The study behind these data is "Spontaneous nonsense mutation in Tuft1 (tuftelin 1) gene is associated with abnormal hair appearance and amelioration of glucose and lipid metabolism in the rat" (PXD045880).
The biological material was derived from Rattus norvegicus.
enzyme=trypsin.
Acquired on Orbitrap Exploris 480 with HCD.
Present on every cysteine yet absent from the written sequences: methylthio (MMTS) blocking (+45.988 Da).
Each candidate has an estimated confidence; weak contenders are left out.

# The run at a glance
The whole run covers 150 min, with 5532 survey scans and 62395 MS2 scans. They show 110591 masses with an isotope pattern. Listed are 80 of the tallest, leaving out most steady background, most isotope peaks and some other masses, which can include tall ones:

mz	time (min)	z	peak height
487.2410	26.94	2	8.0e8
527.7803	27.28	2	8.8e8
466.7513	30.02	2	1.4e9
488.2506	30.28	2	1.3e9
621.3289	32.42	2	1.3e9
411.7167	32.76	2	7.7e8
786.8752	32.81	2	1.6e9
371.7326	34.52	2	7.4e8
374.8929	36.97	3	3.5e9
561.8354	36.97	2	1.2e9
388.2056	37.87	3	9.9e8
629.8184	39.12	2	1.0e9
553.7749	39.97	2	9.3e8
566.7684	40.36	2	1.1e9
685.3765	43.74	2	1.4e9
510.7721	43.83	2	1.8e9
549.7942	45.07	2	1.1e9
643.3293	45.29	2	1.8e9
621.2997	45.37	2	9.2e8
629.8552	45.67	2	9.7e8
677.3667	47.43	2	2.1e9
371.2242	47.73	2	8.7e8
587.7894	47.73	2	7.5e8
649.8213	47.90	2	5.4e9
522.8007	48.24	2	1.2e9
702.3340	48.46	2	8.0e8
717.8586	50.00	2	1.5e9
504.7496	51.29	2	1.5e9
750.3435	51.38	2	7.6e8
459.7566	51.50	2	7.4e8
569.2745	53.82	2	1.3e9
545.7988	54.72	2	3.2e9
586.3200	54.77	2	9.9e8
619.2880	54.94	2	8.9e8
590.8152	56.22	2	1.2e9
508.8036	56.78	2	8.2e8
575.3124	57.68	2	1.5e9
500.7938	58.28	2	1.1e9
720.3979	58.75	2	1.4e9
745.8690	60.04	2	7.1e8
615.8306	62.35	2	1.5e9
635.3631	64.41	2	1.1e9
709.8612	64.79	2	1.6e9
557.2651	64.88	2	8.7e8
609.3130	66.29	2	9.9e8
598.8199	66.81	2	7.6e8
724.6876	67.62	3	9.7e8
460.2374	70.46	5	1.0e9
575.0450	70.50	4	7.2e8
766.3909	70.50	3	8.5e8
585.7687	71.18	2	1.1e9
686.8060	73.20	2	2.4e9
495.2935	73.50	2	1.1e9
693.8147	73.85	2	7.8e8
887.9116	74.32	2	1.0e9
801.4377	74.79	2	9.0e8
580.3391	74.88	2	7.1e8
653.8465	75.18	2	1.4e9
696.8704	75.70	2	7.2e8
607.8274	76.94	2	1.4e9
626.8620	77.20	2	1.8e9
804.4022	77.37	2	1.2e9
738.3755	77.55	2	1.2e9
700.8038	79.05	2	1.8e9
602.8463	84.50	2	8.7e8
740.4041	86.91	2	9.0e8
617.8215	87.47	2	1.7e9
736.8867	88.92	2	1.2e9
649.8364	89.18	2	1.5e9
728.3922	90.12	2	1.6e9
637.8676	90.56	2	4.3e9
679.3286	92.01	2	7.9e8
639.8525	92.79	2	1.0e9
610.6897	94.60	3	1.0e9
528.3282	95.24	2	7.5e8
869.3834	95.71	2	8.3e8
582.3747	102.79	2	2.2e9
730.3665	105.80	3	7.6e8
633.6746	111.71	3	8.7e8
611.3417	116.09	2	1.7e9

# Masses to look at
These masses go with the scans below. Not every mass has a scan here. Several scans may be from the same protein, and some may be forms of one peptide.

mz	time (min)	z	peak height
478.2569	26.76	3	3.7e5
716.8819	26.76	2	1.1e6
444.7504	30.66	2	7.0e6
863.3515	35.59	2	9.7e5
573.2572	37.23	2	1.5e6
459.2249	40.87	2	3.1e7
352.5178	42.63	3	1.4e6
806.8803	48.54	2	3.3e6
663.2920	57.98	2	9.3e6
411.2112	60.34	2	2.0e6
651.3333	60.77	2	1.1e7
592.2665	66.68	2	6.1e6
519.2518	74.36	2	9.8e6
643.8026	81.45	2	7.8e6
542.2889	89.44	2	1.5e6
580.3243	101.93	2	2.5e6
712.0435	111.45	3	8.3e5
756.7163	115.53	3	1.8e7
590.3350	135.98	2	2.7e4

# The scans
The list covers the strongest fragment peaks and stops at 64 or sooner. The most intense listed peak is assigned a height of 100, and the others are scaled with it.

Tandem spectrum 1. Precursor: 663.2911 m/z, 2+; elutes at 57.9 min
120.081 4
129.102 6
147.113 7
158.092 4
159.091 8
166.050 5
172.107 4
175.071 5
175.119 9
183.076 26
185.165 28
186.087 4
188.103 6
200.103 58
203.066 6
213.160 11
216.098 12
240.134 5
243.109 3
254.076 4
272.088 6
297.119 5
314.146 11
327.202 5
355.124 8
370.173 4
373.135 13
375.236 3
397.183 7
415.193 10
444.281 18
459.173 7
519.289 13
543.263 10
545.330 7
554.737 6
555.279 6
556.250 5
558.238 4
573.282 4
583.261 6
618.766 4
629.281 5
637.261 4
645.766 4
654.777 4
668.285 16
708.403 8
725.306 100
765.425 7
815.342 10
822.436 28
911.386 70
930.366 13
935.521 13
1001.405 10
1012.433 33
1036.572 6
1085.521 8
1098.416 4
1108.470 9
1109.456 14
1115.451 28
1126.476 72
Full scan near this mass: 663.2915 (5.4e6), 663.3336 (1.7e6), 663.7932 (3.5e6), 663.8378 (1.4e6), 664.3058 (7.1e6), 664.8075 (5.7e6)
Shortlist:
  AQNTWGCGSSLR [confident]
Peaks accounted for:
y1-NH3	158.09
immonium W	159.09
a2	172.11
int(SS)	175.07
y1	175.12
b2-NH3	183.08
int(NT-CO)	188.10
b2	200.10
int(NT)	216.10
int(QN)	243.11
b3-NH3	297.12
b3	314.15
y3	375.24
b4-H2O	397.18
b4	415.19
y5	519.29
y10-H2O++	554.74
b5-H2O	583.26
y11-H2O++	618.77
precursor-NH3++	654.78
y6	668.29
y7	725.31
y8	911.39
y9	1012.43
y10-H2O	1108.47
y10-NH3	1109.46
y10	1126.48

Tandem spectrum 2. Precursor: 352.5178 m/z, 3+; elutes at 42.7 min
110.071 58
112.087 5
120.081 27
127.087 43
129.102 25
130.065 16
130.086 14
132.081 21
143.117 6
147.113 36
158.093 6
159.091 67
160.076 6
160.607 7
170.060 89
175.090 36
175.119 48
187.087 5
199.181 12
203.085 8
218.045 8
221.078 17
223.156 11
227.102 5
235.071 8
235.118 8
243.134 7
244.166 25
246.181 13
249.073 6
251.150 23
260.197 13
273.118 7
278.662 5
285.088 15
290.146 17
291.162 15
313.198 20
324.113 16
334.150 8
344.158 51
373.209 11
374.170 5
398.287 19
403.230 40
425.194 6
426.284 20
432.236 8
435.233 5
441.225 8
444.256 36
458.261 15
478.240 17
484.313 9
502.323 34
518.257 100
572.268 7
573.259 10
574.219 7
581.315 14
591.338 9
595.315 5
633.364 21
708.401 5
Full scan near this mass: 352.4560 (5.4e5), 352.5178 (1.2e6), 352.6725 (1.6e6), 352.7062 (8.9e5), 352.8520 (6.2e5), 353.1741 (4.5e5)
Shortlist:
  VCVLHPDVK [fairly confident]
Peaks accounted for:
immonium H	110.07
y1-H2O	129.10
y1-NH3	130.09
y1	147.11
a2	221.08
y2	246.18
b2	249.07
y4	458.26
y5	595.32
y6	708.40

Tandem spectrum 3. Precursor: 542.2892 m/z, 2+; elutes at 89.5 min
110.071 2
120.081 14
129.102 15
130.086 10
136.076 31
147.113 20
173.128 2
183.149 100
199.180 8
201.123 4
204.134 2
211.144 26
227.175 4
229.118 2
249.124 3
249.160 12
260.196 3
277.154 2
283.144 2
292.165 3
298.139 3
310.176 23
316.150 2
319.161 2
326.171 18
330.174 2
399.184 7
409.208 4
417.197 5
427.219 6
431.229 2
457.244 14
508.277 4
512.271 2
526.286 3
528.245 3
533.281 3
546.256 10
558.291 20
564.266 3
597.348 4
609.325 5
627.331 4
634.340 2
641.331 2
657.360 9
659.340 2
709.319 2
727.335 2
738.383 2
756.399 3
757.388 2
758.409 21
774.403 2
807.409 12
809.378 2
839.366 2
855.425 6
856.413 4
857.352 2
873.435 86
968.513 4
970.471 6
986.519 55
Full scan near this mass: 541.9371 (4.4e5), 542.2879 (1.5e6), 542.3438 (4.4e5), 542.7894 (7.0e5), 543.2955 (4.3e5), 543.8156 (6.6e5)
Shortlist:
  LYGCIVELK [fairly confident]
Peaks accounted for:
y1-H2O	129.10
y1-NH3	130.09
immonium Y	136.08
y1	147.11
a2	249.16
y2	260.20
b2	277.15
precursor-H2O++	533.28
y7	807.41
y8	970.47

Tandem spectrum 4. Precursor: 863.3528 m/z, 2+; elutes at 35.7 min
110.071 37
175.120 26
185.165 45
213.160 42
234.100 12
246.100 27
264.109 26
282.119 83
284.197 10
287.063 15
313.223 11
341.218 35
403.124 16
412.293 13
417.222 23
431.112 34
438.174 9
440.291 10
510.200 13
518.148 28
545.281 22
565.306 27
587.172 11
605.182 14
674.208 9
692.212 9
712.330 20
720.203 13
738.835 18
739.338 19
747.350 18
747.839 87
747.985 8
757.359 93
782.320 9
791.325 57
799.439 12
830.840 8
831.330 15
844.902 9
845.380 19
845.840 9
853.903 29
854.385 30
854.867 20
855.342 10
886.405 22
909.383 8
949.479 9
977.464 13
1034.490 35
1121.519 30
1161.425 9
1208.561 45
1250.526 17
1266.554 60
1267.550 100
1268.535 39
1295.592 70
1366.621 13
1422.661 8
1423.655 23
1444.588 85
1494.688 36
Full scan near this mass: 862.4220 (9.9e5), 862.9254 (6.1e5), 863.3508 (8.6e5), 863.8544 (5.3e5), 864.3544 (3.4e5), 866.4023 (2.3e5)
Shortlist:
  GSHCSSSGDPAEYNLR [confident]
Peaks accounted for:
immonium H	110.07
y1	175.12
b3-H2O	264.11
b3	282.12
a4	403.12
b4	431.11
b5	518.15
y4	565.31
b6-H2O	587.17
b6	605.18
b7-H2O	674.21
b7	692.21
y14-H2O++	782.32
y14++	791.33
y8	977.46
y9	1034.49
y10	1121.52
y11	1208.56
y12	1295.59
y13	1444.59

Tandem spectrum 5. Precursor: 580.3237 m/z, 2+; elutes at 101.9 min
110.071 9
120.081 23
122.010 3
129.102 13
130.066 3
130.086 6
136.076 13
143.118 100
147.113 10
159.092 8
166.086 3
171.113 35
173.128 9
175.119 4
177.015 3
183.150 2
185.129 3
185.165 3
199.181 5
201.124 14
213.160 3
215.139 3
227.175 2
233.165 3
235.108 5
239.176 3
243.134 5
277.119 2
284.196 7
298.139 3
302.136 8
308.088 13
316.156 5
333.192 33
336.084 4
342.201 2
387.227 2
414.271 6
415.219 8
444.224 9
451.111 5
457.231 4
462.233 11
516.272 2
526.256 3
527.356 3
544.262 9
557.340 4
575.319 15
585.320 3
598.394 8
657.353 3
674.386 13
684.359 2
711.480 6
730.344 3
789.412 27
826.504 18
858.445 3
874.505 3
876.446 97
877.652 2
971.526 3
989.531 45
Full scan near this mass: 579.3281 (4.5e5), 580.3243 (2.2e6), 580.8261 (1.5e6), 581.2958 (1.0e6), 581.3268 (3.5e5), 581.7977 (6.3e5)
Shortlist:
  GIISDVLEWK [confident]
Peaks accounted for:
y1-H2O	129.10
y1-NH3	130.09
a2	143.12
y1	147.11
immonium W	159.09
b2	171.11
int(IS-CO)	173.13
int(VL-CO)	185.17
int(II-CO)	199.18
int(IS)	201.12
int(VL)	213.16
int(LE-CO)	215.14
int(II)	227.18
int(LE)	243.13
b3	284.20
int(SDV)	302.14
y2	333.19
int(VLE)	342.20
int(ISDV)	415.22
y3-H2O	444.22
int(DVLE)	457.23
y3	462.23
y4	575.32
b6	585.32
y5	674.39
y6	789.41
y7	876.45
y8-H2O	971.53
y8	989.53
Apparently also in the isolation window: CWDIALGPLK/2 at m/z 581.30, with b2 336.08, y4 414.27, b3 451.11, y5 527.36, y6 598.39, y7 711.48, y8 826.50

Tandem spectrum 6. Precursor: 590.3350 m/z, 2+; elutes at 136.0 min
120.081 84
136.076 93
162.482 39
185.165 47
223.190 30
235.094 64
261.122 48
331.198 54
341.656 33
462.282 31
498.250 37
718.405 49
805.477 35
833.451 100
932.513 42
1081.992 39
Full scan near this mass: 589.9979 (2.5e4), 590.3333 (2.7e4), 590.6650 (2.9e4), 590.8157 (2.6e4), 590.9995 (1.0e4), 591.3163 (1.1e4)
Shortlist: unidentified

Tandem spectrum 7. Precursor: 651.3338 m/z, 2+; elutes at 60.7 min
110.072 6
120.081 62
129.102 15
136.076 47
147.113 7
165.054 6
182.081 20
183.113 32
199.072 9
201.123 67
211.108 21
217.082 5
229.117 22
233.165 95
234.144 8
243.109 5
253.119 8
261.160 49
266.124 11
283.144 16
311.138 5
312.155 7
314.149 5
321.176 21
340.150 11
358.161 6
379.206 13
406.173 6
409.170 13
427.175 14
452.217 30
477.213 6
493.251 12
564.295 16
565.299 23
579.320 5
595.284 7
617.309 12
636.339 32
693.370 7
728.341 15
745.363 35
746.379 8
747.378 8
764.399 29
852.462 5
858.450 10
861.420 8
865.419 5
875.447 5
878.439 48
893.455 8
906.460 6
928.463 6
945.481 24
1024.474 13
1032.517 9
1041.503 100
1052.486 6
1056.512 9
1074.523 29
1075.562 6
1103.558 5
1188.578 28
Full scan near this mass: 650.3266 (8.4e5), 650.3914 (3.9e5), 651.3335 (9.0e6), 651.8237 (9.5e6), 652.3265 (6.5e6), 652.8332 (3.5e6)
Shortlist:
  IFYNQAIMSSK [confident]
Peaks accounted for:
immonium F	120.08
y1-H2O	129.10
immonium Y	136.08
y1	147.11
a2	233.17
y2	234.14
int(NQ)	243.11
b2	261.16
int(FY-CO)	283.14
int(FY)	311.14
y3	321.18
int(YNQ)	406.17
y4	452.22
int(YNQA)	477.21
y5	565.30
y6	636.34
y7-H2O	746.38
y7	764.40
y8-NH3	861.42
y8	878.44
y9-NH3	1024.47
y9	1041.50
y10	1188.58

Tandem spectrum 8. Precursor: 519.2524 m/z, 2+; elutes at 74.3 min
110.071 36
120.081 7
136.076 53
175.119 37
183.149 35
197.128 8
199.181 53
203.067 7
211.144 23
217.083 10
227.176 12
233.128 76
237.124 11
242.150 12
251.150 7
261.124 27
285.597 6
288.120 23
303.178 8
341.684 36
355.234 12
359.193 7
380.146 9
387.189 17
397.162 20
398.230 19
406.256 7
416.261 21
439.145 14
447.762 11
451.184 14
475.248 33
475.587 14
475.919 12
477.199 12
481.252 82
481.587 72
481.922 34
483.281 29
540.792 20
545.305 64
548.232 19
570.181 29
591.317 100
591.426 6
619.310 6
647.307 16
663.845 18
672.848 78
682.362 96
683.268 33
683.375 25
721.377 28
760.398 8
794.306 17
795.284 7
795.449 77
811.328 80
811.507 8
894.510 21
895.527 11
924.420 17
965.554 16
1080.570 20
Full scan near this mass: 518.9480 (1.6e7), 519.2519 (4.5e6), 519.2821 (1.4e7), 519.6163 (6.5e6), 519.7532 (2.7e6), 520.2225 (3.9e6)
Shortlist:
  ILQIMCDR [confident]
Peaks accounted for:
y1	175.12
a2	199.18
b2	227.18
y4++	285.60
b3	355.23
y6-H2O++	397.16
y3	439.15
y4	570.18
y5	683.27
y6-NH3	794.31
y6	811.33
y7	924.42
Apparently also in the isolation window: LPYTDAVLHEIQR/3 at m/z 518.95, with b2 211.14, y2 303.18, y3 416.26, y4 545.31, y5 682.36, y6 795.45, y8 965.55

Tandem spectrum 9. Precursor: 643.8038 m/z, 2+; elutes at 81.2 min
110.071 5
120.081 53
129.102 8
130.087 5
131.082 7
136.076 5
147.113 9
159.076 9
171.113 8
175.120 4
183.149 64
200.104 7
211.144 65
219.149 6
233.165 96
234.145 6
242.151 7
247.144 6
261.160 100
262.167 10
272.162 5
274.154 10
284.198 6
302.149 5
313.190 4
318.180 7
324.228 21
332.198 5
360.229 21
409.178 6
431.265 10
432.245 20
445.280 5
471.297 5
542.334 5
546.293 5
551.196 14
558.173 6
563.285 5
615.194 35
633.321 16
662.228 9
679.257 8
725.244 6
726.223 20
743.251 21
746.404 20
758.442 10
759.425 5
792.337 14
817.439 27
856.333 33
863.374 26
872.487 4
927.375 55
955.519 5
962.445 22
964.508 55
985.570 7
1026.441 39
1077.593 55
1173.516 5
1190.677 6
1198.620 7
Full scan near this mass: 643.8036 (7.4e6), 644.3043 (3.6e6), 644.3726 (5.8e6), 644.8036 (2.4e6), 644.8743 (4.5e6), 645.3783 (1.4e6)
Shortlist:
  LFVALQGCM(ox)DK [confident]
Peaks accounted for:
immonium F	120.08
y1-H2O	129.10
y1-NH3	130.09
y1	147.11
int(VA)	171.11
int(FV-CO)	219.15
a2	233.17
int(LQ)	242.15
int(FV)	247.14
b2	261.16
int(VAL)	284.20
int(FVA)	318.18
b3	360.23
y3	409.18
b4	431.27
y5-CH4SO	551.20
y4	558.17
y5	615.19
y6-CH4SO	679.26
y6-H2O	725.24
y6-NH3	726.22
y6	743.25
y7-CH4SO	792.34
y7	856.33
y8-CH4SO	863.37
y8	927.38
y9-CH4SO	962.45
y9	1026.44
y10	1173.52

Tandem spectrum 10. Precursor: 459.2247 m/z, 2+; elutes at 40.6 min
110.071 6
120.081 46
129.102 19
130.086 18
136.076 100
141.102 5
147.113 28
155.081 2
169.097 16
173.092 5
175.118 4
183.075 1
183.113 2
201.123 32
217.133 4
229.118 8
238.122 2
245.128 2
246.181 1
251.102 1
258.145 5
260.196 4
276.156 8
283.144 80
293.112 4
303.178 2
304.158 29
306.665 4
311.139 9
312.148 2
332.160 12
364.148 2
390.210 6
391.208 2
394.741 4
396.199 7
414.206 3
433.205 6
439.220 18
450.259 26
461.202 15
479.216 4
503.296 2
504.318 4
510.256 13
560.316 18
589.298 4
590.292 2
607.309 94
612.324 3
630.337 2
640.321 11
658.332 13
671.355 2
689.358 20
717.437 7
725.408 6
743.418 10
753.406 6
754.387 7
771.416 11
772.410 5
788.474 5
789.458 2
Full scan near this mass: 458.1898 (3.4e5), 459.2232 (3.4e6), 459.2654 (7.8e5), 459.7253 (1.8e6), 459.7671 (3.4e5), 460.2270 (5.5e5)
Shortlist:
  YFPAYEK [confident]
Peaks accounted for:
immonium F	120.08
y1-H2O	129.10
y1-NH3	130.09
immonium Y	136.08
int(PA-CO)	141.10
y1	147.11
int(PA)	169.10
int(FP-CO)	217.13
int(FP)	245.13
y2-H2O	258.15
y2	276.16
a2	283.14
int(YE)	293.11
y5++	304.16
b2	311.14
int(PAY)	332.16
int(AYE)	364.15
y3	439.22
int(PAYE)	461.20
y4	510.26
y5-H2O	589.30
y5	607.31

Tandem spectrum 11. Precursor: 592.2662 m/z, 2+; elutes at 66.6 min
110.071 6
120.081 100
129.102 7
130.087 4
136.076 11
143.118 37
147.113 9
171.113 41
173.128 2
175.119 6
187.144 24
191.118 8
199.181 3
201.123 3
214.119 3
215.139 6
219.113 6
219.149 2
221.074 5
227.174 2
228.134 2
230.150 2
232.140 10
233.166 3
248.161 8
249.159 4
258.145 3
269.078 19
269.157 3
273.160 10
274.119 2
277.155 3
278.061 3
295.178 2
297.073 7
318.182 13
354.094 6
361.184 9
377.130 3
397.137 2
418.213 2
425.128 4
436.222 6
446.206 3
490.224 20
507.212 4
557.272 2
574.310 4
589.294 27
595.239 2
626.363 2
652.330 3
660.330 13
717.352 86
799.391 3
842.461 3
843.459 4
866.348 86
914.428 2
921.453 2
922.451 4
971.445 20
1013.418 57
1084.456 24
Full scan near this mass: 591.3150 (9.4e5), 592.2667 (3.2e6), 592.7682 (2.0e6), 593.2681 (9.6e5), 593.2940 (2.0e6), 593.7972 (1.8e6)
Shortlist:
  VAFCGAVEEGR [confident]
Peaks accounted for:
immonium F	120.08
a2	143.12
b2	171.11
y1	175.12
int(AF-CO)	191.12
int(AF)	219.11
int(GAV)	228.13
y2	232.14
int(FC-CO)	269.08
int(CGA)	278.06
int(FC)	297.07
b3	318.18
int(FCG)	354.09
y3	361.18
int(CGAV)	377.13
int(AFCG)	425.13
y4	490.22
y9++	507.21
y5	589.29
b6	595.24
y6	660.33
y7	717.35
y8	866.35
y9	1013.42
y10	1084.46

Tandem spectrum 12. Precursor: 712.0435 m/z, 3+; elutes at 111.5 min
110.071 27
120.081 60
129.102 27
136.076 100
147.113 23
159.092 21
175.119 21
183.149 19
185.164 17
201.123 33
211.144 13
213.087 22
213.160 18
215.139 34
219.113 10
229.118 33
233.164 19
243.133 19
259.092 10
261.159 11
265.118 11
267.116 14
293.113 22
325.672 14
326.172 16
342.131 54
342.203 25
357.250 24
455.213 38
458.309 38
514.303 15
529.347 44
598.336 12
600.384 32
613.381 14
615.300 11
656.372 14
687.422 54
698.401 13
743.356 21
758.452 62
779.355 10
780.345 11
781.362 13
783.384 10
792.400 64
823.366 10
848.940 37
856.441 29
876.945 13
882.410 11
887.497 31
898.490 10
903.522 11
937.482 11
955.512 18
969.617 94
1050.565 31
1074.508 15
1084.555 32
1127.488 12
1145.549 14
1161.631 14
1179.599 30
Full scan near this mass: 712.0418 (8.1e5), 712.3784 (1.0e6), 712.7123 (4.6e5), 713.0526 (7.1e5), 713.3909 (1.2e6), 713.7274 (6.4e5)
Shortlist:
  LEGSEVQLVEYEASAAGLIR [confident]
Peaks accounted for:
immonium Y	136.08
y1	175.12
a2	215.14
b2	243.13
int(LVE)	342.20
y4	458.31
y5	529.35
y6	600.38
b6	615.30
y7	687.42
b7	743.36
y8	758.45
b8	856.44
y9	887.50
b9	955.51
y10	1050.57
b10	1084.56
y11	1179.60

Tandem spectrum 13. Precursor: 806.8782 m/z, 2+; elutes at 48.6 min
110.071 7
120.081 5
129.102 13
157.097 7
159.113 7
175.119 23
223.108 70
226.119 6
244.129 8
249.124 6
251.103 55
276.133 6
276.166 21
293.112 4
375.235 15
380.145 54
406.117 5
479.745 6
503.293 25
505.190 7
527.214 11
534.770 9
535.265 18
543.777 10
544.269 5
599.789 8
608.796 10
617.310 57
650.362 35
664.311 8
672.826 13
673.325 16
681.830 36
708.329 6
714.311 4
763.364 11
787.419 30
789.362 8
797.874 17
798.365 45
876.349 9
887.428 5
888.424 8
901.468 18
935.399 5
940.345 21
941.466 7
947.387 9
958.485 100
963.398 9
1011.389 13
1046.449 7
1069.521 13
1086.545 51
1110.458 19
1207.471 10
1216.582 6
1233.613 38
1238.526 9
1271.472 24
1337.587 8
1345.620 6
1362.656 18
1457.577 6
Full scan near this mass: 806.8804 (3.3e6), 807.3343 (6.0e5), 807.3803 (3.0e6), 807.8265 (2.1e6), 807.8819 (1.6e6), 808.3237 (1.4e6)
Shortlist:
  SYEFQGNHFQVTR [confident]
Peaks accounted for:
immonium H	110.07
immonium F	120.08
y1	175.12
a2	223.11
b2	251.10
int(FQ)	276.13
y2	276.17
int(YE)	293.11
y3	375.24
b3	380.15
y8++	479.75
y4	503.29
b4	527.21
y9-H2O++	534.77
y9-NH3++	535.27
y9++	543.78
y10-NH3++	608.80
y10++	617.31
y5	650.36
y11-H2O++	672.83
y11-H2O++ 13C	673.33
y11++	681.83
y12++	763.36
y6	787.42
precursor-H2O++	797.87
precursor-NH3++	798.37
y7	901.47
a8	935.40
y8-NH3	941.47
y8	958.49
b8	963.40
y9-NH3	1069.52
y9	1086.55
b9	1110.46
y10-NH3	1216.58
y10	1233.61
b10	1238.53
b11	1337.59
y11-NH3	1345.62
y11	1362.66

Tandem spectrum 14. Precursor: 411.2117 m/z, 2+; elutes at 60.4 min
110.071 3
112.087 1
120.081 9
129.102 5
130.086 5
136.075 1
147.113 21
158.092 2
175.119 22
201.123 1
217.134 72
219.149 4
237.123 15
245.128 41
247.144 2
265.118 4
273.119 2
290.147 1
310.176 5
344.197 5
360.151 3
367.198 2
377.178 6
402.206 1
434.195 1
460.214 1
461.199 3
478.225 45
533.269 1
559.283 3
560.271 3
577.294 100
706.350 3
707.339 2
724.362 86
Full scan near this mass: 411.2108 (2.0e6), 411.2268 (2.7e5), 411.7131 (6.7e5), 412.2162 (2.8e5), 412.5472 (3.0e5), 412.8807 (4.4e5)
Shortlist:
  PFLSDSR [tentative]
  FPLSDSR [doubtful]
  PFSTVDR [doubtful]
Peaks accounted for (top candidate):
immonium R-NH3	112.09
immonium F	120.08
y1-NH3	158.09
y1	175.12
int(LS)	201.12
a2	217.13
b2	245.13
y3-NH3	360.15
y3	377.18
precursor-H2O++	402.21
y5-H2O	559.28
b5	560.27
y5	577.29
y6-H2O	706.35
y6-NH3	707.34
y6	724.36

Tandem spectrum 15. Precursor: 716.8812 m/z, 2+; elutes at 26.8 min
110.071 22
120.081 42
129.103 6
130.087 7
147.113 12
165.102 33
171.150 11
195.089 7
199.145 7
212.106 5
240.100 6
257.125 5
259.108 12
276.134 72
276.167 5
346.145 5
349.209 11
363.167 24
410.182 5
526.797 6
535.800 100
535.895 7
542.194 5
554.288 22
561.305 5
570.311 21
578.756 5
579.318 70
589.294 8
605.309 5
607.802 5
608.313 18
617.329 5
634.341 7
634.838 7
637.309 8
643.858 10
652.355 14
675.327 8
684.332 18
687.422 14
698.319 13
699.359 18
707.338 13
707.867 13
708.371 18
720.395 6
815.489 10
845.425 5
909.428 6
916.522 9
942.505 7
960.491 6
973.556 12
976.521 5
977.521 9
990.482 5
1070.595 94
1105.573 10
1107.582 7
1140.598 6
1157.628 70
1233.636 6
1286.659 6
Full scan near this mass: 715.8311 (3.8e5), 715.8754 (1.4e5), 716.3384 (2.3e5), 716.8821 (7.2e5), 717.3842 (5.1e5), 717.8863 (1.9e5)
Shortlist:
  FQSPGTQSSRPIK [confident]
Peaks accounted for:
immonium F	120.08
y1-H2O	129.10
y1-NH3	130.09
y1	147.11
b2-NH3	259.11
b2	276.13
b3-NH3	346.15
b3	363.17
y10-H2O++	526.80
y10++	535.80
y11-H2O++	570.31
y11++	579.32
y12-H2O++	634.34
y12-NH3++	634.84
y6	687.42
precursor-H2O++	707.87
precursor-NH3++	708.37
y8	916.52
y9	973.56
y10	1070.60
y11-NH3	1140.60
y11	1157.63
b12	1286.66

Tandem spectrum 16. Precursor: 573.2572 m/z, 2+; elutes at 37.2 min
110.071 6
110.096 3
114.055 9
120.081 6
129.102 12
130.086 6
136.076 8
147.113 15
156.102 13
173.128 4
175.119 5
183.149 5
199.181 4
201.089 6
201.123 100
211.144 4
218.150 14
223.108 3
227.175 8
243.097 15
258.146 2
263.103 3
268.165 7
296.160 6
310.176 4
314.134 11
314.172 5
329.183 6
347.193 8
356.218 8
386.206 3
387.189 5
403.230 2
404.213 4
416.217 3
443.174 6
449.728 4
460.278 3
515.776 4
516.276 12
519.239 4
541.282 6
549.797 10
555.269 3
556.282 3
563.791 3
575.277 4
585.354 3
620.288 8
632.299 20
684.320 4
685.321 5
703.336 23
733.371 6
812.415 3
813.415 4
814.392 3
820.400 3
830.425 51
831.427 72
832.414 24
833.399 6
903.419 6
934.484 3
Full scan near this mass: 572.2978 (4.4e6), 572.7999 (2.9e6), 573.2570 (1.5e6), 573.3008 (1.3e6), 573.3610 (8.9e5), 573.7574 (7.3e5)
Shortlist:
  (ac)-AEAEAGGDEVR [confident]
Peaks accounted for:
b1	114.06
y1	175.12
b2	243.10
b3	314.13
y3-NH3	386.21
y3	403.23
b4	443.17
y5	575.28
y6	632.30
y7-H2O	685.32
y7	703.34
y9	903.42

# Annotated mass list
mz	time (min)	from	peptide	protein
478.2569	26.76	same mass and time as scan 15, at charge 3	FQSPGTQSSRPIK	Aldh16a1
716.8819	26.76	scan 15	FQSPGTQSSRPIK	Aldh16a1
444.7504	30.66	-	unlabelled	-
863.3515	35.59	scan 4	GSHCSSSGDPAEYNLR	Lmna
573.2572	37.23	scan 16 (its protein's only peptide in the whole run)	(ac)-AEAEAGGDEVR	Pgp (rests on one peptide)
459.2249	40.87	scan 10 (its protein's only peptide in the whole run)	YFPAYEK	Gsta5 (rests on one peptide)
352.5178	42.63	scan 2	VCVLHPDVK	Gtpbp6
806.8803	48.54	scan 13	SYEFQGNHFQVTR	Dpp3
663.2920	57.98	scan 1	AQNTWGCGSSLR	a variant or close relative of Lmna
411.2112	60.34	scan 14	PFLSDSR (only a guess)	-
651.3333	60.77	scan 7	IFYNQAIMSSK	Mccc2
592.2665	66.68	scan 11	VAFCGAVEEGR	Aldh16a1
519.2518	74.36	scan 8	ILQIMCDR	Acad11
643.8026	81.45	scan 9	LFVALQGCM(ox)DK	Acadvl
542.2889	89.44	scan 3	LYGCIVELK	Parp14
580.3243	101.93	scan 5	GIISDVLEWK	Acacb
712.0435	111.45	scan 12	LEGSEVQLVEYEASAAGLIR	Dpp3
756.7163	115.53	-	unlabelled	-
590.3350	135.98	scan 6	unlabelled	-

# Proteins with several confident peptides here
- Scans 1 and 4: 2 peptides of Prelamin-A/C (Lmna, P48679) or of its close relatives.
- Scans 11 and 15: 2 peptides of Aldehyde dehydrogenase family 16 member A1 (Aldh16a1, Q3T1L0). These scans cover residues 246-256 and 536-548 of its 802 residues.
- Scans 12 and 13: 2 peptides of Dipeptidyl peptidase 3 (Dpp3, O55096). These scans cover residues 236-248 and 679-698 of its 738 residues.